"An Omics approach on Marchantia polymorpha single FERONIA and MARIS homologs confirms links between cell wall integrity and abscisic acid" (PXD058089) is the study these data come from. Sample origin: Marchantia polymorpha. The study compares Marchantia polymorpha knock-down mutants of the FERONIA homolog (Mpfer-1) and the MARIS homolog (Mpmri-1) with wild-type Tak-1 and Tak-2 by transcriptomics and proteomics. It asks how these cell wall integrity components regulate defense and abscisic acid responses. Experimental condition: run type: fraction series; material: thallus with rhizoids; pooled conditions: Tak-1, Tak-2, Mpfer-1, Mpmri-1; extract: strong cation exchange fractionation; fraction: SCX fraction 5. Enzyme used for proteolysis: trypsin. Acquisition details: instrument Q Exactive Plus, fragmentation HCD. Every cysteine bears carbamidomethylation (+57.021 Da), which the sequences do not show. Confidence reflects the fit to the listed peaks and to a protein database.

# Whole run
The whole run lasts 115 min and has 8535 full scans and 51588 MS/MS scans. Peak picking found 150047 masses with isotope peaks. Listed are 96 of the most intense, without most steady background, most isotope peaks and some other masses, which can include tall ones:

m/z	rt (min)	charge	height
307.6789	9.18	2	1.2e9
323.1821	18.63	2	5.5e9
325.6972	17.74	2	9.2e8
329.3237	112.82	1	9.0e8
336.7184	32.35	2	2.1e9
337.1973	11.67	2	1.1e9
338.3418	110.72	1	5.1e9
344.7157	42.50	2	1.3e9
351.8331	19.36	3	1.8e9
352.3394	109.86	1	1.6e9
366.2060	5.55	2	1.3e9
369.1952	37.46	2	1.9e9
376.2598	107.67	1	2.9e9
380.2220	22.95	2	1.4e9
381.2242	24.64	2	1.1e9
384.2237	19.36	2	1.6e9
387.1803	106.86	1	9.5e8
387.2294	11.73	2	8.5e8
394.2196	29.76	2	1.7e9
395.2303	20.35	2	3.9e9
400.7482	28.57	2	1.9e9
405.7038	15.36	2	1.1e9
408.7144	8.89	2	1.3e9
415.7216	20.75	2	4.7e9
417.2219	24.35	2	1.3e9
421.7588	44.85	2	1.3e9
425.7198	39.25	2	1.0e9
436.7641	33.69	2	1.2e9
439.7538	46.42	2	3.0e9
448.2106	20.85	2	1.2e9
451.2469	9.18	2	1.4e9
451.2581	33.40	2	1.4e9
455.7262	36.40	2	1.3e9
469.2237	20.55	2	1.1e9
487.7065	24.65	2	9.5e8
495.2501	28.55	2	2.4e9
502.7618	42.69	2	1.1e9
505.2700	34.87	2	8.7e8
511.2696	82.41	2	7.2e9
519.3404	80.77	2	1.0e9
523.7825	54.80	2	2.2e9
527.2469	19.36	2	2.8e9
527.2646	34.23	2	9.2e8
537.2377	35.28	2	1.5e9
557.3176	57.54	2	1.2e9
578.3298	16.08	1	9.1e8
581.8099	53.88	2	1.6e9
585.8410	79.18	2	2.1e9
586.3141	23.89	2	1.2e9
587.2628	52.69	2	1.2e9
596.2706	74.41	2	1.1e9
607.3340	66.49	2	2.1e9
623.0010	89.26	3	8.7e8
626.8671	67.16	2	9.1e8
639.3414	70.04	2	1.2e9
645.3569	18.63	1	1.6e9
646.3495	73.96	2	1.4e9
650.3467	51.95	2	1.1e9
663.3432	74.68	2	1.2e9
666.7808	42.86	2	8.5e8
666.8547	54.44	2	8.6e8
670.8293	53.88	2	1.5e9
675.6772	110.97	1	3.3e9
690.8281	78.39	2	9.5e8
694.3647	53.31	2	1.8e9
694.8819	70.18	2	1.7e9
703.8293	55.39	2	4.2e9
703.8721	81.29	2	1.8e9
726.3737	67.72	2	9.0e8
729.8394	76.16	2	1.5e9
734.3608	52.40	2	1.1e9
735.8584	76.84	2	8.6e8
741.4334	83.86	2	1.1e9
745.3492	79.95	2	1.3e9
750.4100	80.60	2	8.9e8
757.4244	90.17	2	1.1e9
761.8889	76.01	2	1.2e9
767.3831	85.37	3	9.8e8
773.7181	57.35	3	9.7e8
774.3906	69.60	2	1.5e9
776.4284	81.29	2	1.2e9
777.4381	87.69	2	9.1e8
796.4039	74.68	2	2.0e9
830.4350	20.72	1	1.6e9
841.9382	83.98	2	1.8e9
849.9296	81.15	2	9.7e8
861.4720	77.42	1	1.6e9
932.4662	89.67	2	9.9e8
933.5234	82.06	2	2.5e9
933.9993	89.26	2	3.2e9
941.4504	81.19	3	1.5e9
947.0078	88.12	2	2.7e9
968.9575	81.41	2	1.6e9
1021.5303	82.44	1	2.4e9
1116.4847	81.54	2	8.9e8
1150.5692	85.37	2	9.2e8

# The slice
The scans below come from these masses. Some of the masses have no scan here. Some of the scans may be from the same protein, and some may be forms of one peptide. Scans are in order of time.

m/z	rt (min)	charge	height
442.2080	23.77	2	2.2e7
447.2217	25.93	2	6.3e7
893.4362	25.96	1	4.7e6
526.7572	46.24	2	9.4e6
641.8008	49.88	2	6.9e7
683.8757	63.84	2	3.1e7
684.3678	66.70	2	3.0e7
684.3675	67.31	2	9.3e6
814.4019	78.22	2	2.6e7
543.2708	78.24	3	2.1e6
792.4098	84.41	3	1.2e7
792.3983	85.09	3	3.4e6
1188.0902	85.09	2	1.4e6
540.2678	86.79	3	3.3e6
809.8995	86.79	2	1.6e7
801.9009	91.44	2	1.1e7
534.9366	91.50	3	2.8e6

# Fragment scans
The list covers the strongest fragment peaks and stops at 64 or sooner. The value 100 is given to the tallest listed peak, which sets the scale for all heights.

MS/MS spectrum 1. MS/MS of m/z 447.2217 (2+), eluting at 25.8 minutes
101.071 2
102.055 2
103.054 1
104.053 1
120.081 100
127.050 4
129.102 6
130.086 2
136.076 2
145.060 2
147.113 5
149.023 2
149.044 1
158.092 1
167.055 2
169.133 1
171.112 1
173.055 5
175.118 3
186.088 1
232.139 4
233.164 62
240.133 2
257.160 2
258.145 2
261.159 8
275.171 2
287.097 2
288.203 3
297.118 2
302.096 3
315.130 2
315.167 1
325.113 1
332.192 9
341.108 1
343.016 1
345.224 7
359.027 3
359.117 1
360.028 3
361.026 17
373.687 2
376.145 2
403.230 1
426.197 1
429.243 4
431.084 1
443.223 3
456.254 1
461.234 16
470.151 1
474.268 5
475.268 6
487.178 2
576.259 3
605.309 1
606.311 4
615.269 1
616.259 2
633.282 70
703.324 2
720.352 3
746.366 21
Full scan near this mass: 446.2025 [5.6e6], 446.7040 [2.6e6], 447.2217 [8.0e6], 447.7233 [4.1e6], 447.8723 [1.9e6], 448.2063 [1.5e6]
What it could be: {"FLGDEGQK": 0.99}
Source protein: Allene oxide synthase (AXG93_1748s1120, A0A176VJS1)
Explained peaks:
120.081,immonium F
633.282,y6
233.164,a2
746.366,y7
461.234,y4
332.192,y3
261.159,b2
129.102,y1-H2O
147.113,y1
302.096,internal-GDE
443.223,y4-H2O
576.259,y5
130.086,y1-NH3
297.118,internal-EGQ-H2O
275.171,y2
102.055,immonium E
616.259,y6-NH3
258.145,y2-NH3
315.130,internal-EGQ
257.160,y2-H2O
373.687,y7^2+
101.071,immonium Q
315.167,y3-NH3
359.117,internal-GDEG
186.088,internal-GQ
615.269,y6-H2O
171.112,internal-LG
158.092,internal-GQ-CO
Probable co-eluting peptide: GDNMELGR, 2+, precursor 446.20. Ions: b2 173.055, y1 175.118, y2 232.139, b3 287.097, y3 345.224, y4 474.268, y5 605.309

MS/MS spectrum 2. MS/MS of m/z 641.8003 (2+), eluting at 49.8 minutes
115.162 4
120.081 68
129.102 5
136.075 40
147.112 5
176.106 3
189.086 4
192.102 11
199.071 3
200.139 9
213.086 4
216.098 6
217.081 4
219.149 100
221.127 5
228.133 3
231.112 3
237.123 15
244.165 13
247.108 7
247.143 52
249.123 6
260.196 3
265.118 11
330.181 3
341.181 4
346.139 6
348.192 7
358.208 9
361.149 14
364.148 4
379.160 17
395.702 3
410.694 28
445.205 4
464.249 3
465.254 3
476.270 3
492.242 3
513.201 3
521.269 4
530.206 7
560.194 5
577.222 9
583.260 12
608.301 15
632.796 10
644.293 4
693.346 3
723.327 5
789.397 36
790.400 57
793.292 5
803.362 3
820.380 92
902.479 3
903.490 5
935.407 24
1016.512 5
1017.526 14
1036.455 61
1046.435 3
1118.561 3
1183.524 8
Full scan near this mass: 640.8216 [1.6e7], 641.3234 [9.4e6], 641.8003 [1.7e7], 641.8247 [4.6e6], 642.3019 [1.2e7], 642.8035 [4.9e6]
What it could be: {"VFTDPDSYNPK": 0.99}
Source protein: Allene oxide synthase (AXG93_1748s1120, A0A176VJS1)
Explained peaks:
219.149,a2
820.380,y7
120.081,immonium F
1036.455,y9
247.143,b2
136.075,immonium Y
410.694,y7^2+
935.407,y8
608.301,y5
244.165,y2
583.260,y10-H2O^2+
632.796,parent-H2O^2+
358.208,y3
577.222,internal-PDSYN
1183.524,y10
348.192,b3
249.123,internal-FT
346.139,internal-FTD-H2O
723.327,y6
147.112,y1
221.127,internal-FT-CO
129.102,y1-H2O
364.148,internal-FTD
217.081,internal-TD
189.086,internal-TD-CO
521.269,y4
445.205,b4-H2O
213.086,internal-DP
341.181,y3-NH3
330.181,b3-H2O
199.071,internal-TD-H2O
231.112,internal-FT-H2O
Probable co-eluting peptide: YTNLPSESEIK, 2+, precursor 640.82. Ions: y2 260.196, b2 265.118, b3 379.160, y4 476.270, b4 492.242, y7 789.397, y8 902.479

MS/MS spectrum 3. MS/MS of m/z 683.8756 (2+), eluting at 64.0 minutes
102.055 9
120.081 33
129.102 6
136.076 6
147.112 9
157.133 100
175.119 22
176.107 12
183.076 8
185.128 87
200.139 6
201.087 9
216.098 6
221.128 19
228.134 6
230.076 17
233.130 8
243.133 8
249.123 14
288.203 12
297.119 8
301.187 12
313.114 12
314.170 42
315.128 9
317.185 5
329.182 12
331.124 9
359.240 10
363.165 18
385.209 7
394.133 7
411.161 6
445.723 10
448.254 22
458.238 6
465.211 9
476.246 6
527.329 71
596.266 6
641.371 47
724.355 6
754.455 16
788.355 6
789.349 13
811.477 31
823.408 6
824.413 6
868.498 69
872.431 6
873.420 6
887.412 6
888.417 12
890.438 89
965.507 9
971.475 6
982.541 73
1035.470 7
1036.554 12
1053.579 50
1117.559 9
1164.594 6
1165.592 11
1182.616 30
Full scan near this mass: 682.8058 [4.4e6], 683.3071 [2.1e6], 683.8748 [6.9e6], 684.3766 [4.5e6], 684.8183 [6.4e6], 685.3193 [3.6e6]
What it could be: {"AIEANGGLNPAALR": 0.99}
Source protein: Allene oxide synthase (AXG93_1748s1120, A0A176VJS1)
Explained peaks:
157.133,a2
185.128,b2
982.541,y10
527.329,y5
868.498,y9
1053.579,y11
641.371,y6
314.170,b3
811.477,y8
1182.616,y12
175.119,y1
754.455,y7
1036.554,y11-NH3
288.203,y2
1165.592,y12-NH3
359.240,y3
102.055,immonium E
965.507,y10-NH3
201.087,internal-EA
315.128,internal-EAN
183.076,internal-EA-H2O
297.119,internal-EAN-H2O
243.133,internal-IE
385.209,b4
596.266,b7-NH3
228.134,internal-LN
200.139,internal-LN-CO

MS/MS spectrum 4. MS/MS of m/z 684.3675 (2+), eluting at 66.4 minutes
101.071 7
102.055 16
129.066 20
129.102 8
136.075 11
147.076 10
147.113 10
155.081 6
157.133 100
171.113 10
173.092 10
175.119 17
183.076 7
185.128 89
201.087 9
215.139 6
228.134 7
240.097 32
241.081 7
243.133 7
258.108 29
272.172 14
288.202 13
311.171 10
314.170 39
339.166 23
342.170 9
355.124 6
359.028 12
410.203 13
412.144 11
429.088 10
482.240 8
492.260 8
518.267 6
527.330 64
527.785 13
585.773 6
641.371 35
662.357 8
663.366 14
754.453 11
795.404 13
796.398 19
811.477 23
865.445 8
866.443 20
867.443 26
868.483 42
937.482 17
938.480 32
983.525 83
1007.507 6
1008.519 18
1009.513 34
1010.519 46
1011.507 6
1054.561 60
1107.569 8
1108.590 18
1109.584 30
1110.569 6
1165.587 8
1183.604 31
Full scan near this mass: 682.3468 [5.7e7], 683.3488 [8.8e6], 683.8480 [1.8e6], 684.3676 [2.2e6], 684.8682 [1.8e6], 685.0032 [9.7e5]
Against scan 3, this peptide measures about 0.98 Da heavier. Recurring here: scan 3's b2, b3, y1, y2, y5, y6, y7 and y8. Moved by the same mass: that scan's y10 to 983.525, y11 to 1054.561, y12 to 1183.604.
What it could be: {"AIEAN[Deamidated]GGLNPAALR": 0.99}
Source protein: Allene oxide synthase (AXG93_1748s1120, A0A176VJS1)
Explained peaks:
157.133,a2
185.128,b2
983.525,y10
527.330,y5
1054.561,y11
314.170,b3
641.371,y6
1183.604,y12
811.477,y8
175.119,y1
102.055,immonium E
288.202,y2
527.785,y11^2+
754.453,y7
171.113,internal-GL
173.092,internal-EA-CO
201.087,internal-EA
1165.587,y12-H2O
183.076,internal-EA-H2O
228.134,internal-LN
243.133,internal-IE
215.139,internal-IE-CO

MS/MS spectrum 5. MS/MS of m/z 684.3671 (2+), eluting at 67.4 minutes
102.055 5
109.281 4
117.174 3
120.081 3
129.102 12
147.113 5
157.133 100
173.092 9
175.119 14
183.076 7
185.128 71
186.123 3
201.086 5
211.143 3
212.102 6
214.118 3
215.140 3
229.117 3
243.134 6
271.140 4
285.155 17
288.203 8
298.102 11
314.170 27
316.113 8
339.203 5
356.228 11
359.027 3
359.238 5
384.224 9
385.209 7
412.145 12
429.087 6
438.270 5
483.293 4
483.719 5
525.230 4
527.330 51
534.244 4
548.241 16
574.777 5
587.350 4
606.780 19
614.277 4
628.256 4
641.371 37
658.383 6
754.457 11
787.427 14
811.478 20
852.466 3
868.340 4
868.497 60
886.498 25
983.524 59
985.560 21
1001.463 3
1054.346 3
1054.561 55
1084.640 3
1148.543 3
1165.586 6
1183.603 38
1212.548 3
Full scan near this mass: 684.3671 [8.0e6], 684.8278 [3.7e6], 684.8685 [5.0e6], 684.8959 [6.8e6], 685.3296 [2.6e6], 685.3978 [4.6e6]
The same precursor as scan 4. Recurring here: that scan's y2, y5, y6, y7, y8, y10, y11 and y12.
What it could be: {"AIEAN[Deamidated]GGLNPAALR": 0.99}
Source protein: Allene oxide synthase (AXG93_1748s1120, A0A176VJS1)
Explained peaks:
157.133,a2
185.128,b2
868.497,y9
983.524,y10
1054.561,y11
527.330,y5
1183.603,y12
641.371,y6
314.170,b3
811.478,y8
285.155,internal-GLN
175.119,y1
298.102,internal-EAN[Deamidated]-H2O
754.457,y7
173.092,internal-EA-CO
316.113,internal-EAN[Deamidated]
288.203,y2
183.076,internal-EA-H2O
385.209,b4
1165.586,y12-H2O
212.102,internal-NP
243.134,internal-IE
201.086,internal-EA
359.238,y3
102.055,immonium E
614.277,b7
215.140,internal-IE-CO

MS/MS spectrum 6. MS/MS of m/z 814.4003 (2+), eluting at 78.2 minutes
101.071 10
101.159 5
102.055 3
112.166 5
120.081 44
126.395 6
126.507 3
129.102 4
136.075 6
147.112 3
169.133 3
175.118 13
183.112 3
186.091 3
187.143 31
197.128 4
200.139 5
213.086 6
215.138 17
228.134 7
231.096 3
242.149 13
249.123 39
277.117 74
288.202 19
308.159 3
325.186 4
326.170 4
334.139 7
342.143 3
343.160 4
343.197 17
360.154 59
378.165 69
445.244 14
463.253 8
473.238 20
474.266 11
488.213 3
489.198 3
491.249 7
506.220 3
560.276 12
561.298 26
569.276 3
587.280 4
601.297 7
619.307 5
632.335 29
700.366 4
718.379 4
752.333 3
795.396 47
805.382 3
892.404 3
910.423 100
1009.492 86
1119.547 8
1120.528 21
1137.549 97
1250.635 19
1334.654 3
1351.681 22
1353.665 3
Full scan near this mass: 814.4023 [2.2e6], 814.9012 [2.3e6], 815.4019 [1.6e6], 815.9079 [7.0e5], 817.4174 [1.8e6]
What it could be: {"FETIQVDYASGELR": 0.99}
Source protein: Allene oxide synthase (AXG93_1748s1120, A0A176VJS1)
Explained peaks:
910.423,y8
1137.549,y10
1009.492,y9
277.117,b2
378.165,b3
360.154,b3-H2O
795.396,y7
120.081,immonium F
249.123,a2
187.143,internal-TI-CO
632.335,y6
561.298,y5
1351.681,y12
1120.528,y10-NH3
473.238,b4-H2O
1250.635,y11
288.202,y2
215.138,internal-TI
343.197,internal-TIQ
175.118,y1
242.149,internal-IQ
560.276,y10-H2O^2+
474.266,y4
101.071,immonium Q
463.253,a4
1119.547,y10-H2O
228.134,internal-QV
491.249,b4
601.297,b5-H2O
136.075,immonium Y
213.086,internal-ET-H2O
200.139,internal-QV-CO
619.307,b5
700.366,b6-H2O
343.160,internal-QVD
718.379,b6
197.128,internal-TI-H2O
325.186,internal-TIQ-H2O
231.096,internal-ET
569.276,y10^2+
506.220,internal-QVDY
892.404,y8-H2O
1334.654,y12-NH3
102.055,immonium E

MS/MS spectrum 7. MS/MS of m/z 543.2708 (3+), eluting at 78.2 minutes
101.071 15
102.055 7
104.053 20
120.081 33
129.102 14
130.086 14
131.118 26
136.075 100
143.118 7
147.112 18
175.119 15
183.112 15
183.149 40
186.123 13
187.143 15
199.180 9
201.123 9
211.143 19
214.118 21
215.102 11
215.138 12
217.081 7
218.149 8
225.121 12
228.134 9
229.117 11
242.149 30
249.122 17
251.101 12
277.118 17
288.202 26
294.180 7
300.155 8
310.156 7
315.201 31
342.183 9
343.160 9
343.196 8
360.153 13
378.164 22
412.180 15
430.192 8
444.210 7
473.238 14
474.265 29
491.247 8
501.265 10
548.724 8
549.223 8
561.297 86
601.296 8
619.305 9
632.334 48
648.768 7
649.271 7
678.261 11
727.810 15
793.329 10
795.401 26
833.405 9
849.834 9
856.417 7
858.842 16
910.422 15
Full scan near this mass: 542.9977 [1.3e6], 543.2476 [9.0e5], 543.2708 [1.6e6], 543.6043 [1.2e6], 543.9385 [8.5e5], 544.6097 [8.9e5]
Same neutral mass as scan 6, at another charge and at about the same time. The peaks in common include scan 6's b5, y1, y2, y4, y5, y6, y7 and y8.
What it could be: {"FETIQVDYASGELR": 0.99}
Source protein: Allene oxide synthase (AXG93_1748s1120, A0A176VJS1)
Explained peaks:
136.075,immonium Y
561.297,y5
632.334,y6
120.081,immonium F
242.149,internal-IQ
474.265,y4
288.202,y2
795.401,y7
378.164,b3
277.118,b2
249.122,a2
910.422,y8
175.119,y1
187.143,internal-TI-CO
101.071,immonium Q
473.238,b4-H2O
360.153,b3-H2O
215.138,internal-TI
215.102,internal-VD
619.305,b5
228.134,internal-QV
833.405,b7
343.160,internal-QVD
343.196,internal-TIQ
491.247,b4
300.155,internal-GEL
601.296,b5-H2O
102.055,immonium E

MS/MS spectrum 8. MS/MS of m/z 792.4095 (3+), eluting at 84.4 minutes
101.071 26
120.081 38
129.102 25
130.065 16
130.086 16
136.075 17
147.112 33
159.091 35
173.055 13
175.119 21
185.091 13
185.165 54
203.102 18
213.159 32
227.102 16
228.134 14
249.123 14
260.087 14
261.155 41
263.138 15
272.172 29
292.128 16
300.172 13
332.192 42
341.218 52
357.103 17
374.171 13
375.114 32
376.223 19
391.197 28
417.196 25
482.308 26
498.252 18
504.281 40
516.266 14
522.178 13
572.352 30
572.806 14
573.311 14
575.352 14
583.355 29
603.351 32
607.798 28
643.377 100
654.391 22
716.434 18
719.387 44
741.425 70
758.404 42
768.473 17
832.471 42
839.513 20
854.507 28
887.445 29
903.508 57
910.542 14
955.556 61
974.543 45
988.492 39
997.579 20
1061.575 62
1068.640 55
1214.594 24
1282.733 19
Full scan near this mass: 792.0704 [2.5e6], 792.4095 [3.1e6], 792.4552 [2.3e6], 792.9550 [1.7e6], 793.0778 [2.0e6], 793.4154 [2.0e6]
What it could be: {"LVQYVLWSNGPETEDPTLANK via the M+1 peak": 0.80, "LVQYVLWSN[Deamidated]GPETEDPTLANK": 0.10}
The extra dalton could be deamidation or an isotope peak.
Source protein: Allene oxide synthase (AXG93_1748s1120, A0A176VJS1)
Explained peaks, taking the likeliest candidate:
643.377,y6
185.165,a2
341.218,b3
332.192,y3
758.404,y7
261.155,y2
504.281,b4
988.492,y9
159.091,immonium W
147.112,y1
603.351,b5
213.159,b2
887.445,y8
391.197,internal-VQY
607.798,y11^2+
101.071,immonium Q
129.102,y1-H2O
1214.594,y11
376.223,internal-YVL
716.434,b6
136.075,immonium Y
130.086,y1-NH3
575.352,a5

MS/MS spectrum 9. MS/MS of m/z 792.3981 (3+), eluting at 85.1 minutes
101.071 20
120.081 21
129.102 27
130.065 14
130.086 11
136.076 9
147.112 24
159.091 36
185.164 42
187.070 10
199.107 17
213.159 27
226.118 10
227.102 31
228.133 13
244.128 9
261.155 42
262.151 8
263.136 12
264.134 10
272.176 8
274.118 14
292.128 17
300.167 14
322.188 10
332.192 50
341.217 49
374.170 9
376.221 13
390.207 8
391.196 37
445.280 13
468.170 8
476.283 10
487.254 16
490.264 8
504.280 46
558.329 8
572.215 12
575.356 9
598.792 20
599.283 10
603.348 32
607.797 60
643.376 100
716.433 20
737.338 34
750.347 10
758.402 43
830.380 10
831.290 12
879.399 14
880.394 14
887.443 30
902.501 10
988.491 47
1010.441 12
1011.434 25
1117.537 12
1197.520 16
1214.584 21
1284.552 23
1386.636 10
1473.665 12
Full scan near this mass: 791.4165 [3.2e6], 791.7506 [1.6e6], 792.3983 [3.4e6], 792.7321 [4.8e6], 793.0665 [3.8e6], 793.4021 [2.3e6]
What it could be: {"LVQYVLWSN[Deamidated]GPETEDPTLANK": 0.90}
Source protein: Allene oxide synthase (AXG93_1748s1120, A0A176VJS1)
Explained peaks:
643.376,y6
607.797,y11^2+
332.192,y3
341.217,b3
988.491,y9
504.280,b4
758.402,y7
261.155,y2
185.164,a2
391.196,internal-VQY
159.091,immonium W
737.338,y14^2+
603.348,b5
227.102,internal-PE
887.443,y8
213.159,b2
129.102,y1-H2O
147.112,y1
1214.584,y11
598.792,y11-H2O^2+
716.433,b6
101.071,immonium Q
199.107,internal-PT
292.128,internal-QY
487.254,b4-NH3
300.167,internal-LW
274.118,internal-WS
445.280,y4
376.221,internal-YVL
228.133,internal-VQ
572.215,internal-PETED
1473.665,y14
263.136,internal-YV
1117.537,y10
130.086,y1-NH3
830.380,y15^2+
476.283,a4
264.134,internal-QY-CO
322.188,y6^2+
599.283,y11-NH3^2+
1386.636,y13
136.076,immonium Y
575.356,a5
244.128,y2-NH3
272.176,internal-LW-CO
490.264,internal-VQYV

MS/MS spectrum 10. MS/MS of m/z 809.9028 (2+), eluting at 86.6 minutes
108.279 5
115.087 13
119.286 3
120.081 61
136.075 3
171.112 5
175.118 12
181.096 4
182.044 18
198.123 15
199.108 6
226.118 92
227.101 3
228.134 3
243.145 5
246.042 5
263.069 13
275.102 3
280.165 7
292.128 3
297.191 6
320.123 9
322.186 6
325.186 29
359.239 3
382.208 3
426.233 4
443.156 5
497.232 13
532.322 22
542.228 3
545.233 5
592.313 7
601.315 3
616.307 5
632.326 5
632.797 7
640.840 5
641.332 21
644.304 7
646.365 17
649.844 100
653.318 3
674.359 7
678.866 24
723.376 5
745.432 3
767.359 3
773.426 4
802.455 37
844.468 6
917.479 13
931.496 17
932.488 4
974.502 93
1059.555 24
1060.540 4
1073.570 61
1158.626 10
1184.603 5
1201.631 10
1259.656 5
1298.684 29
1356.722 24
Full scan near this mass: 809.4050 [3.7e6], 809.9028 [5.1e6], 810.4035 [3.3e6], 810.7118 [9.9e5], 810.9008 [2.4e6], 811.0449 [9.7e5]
What it could be: {"DM[Oxidation]PTVQSAVWEALR": 0.90}
Source protein: Allene oxide synthase (AXG93_1748s1120, A0A176VJS1)
Explained peaks:
1059.555,y9
678.866,y12^2+
1356.722,y12
931.496,y8
263.069,b2
175.118,y1
1158.626,y10
674.359,y5
844.468,y7
443.156,b4-H2O
773.426,y6
542.228,b5-H2O
359.239,y3
Probable co-eluting peptide: DGFPQVGDGVNPLFR, 2+, precursor 809.40. Ions: b3 320.123, y2 322.186, y4 532.322, b5 545.233, b6 644.304, y5 646.365, y6 745.432, y7 802.455, y8 917.479, y9 974.502, y10 1073.570, y11 1201.631, y12 1298.684

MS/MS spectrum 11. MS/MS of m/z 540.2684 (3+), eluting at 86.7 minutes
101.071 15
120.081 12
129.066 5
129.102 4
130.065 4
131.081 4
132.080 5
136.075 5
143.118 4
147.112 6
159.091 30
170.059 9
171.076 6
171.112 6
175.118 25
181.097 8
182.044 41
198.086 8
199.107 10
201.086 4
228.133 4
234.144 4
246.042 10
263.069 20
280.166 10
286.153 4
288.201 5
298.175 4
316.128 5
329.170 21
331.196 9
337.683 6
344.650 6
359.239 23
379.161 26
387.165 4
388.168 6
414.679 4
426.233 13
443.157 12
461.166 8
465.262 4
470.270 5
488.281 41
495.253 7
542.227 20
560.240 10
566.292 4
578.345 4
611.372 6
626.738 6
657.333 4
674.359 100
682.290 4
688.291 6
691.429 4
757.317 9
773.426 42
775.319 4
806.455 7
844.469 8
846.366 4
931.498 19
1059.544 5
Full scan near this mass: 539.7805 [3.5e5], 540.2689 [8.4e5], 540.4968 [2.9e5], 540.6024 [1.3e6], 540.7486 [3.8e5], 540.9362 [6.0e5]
The same neutral mass as scan 10, in a different charge state and at about the same time. The peaks in common include that scan's b2, y1, y3, y5, y6, y7, y8 and y9.
What it could be: {"DM[Oxidation]PTVQSAVWEALR": 0.99}
Source protein: Allene oxide synthase (AXG93_1748s1120, A0A176VJS1)
Explained peaks:
674.359,y5
773.426,y6
488.281,y4
159.091,immonium W
175.118,y1
359.239,y3
329.170,y5-NH3^2+
263.069,b2
542.227,b5-H2O
931.498,y8
101.071,immonium Q
426.233,internal-PTVQ
443.157,b4-H2O
280.166,internal-PTV-H2O
199.107,internal-PT
560.240,b5
757.317,b7-H2O
461.166,b4
844.469,y7
181.097,internal-PT-H2O
171.112,internal-AV
337.683,y5^2+
688.291,b6
288.201,y2
316.128,internal-WE
1059.544,y9
470.270,y4-H2O
657.333,y5-NH3
298.175,internal-PTV
775.319,b7
387.165,internal-WEA
846.366,b8
201.086,internal-EA
228.133,internal-VQ
286.153,internal-VW
143.118,internal-AV-CO

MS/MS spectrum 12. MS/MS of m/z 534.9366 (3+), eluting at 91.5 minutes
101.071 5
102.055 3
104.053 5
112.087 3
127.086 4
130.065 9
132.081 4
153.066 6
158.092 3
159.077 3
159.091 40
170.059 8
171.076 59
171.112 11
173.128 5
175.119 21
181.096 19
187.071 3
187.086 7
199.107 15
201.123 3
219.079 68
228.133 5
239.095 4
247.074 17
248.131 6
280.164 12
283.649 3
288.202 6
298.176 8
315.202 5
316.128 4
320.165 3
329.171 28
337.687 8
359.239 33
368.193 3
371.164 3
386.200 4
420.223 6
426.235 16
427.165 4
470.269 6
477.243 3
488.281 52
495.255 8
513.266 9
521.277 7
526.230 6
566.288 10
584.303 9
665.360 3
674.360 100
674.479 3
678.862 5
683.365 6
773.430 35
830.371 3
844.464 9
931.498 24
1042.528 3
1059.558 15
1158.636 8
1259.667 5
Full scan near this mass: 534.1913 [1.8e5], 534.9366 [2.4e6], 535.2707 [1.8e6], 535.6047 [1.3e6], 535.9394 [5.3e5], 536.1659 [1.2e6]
Compared with scan 11, this peptide measures about 16.00 Da lighter. Recurring here: scan 11's y3, y4, y5, y5^2+, y6, y7, y8 and y9. Moved by the same mass: scan 11's b2 to 247.074, b8 to 830.371.
What it could be: {"DMPTVQSAVWEALR": 0.99}
Source protein: Allene oxide synthase (AXG93_1748s1120, A0A176VJS1)
Explained peaks:
674.360,y5
219.079,a2
488.281,y4
159.091,immonium W
773.430,y6
359.239,y3
329.171,y5-NH3^2+
931.498,y8
175.119,y1
181.096,internal-PT-H2O
247.074,b2
426.235,internal-PTVQ
199.107,internal-PT
1059.558,y9
280.164,internal-PTV-H2O
171.112,internal-AV
513.266,internal-PTVQS
584.303,internal-PTVQSA
844.464,y7
298.176,internal-PTV
337.687,y5^2+
521.277,y9-H2O^2+
526.230,b5-H2O
288.202,y2
470.269,y4-H2O
104.053,immonium M
101.071,immonium Q
678.862,y12^2+
1259.667,y11
228.133,internal-VQ
173.128,internal-TV-CO
427.165,b4-H2O
386.200,internal-VQSA
316.128,a3
159.077,internal-SA
158.092,y1-NH3
1042.528,y9-NH3
112.087,immonium R-NH3
830.371,b8
102.055,immonium E
201.123,internal-TV

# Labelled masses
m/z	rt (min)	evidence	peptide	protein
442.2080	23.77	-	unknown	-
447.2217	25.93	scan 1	FLGDEGQK	Allene oxide synthase (A0A176VJS1)
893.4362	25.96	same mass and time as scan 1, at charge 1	FLGDEGQK	Allene oxide synthase (A0A176VJS1)
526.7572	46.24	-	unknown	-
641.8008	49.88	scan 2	VFTDPDSYNPK	Allene oxide synthase (A0A176VJS1)
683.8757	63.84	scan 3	AIEANGGLNPAALR	Allene oxide synthase (A0A176VJS1)
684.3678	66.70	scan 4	AIEAN[Deamidated]GGLNPAALR	Allene oxide synthase (A0A176VJS1)
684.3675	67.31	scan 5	AIEAN[Deamidated]GGLNPAALR	Allene oxide synthase (A0A176VJS1)
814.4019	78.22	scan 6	FETIQVDYASGELR	Allene oxide synthase (A0A176VJS1)
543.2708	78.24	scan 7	FETIQVDYASGELR	Allene oxide synthase (A0A176VJS1)
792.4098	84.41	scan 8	LVQYVLWSNGPETEDPTLANK via the M+1 peak (uncertain)	Allene oxide synthase (A0A176VJS1)
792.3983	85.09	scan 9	LVQYVLWSN[Deamidated]GPETEDPTLANK	Allene oxide synthase (A0A176VJS1)
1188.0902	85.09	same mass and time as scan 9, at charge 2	LVQYVLWSN[Deamidated]GPETEDPTLANK	Allene oxide synthase (A0A176VJS1)
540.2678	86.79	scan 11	DM[Oxidation]PTVQSAVWEALR	Allene oxide synthase (A0A176VJS1)
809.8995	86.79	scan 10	DM[Oxidation]PTVQSAVWEALR	Allene oxide synthase (A0A176VJS1)
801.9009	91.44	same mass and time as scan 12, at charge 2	DMPTVQSAVWEALR	Allene oxide synthase (A0A176VJS1)
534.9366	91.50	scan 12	DMPTVQSAVWEALR	Allene oxide synthase (A0A176VJS1)

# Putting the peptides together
- Scans 1, 2, 3, 4, 5, 6, 7, 8, 9, 10, 11 and 12: 6 peptides of Allene oxide synthase (AXG93_1748s1120, A0A176VJS1). These scans cover residues 394-421, 467-477, 479-507 and 530-543 of its 619 residues.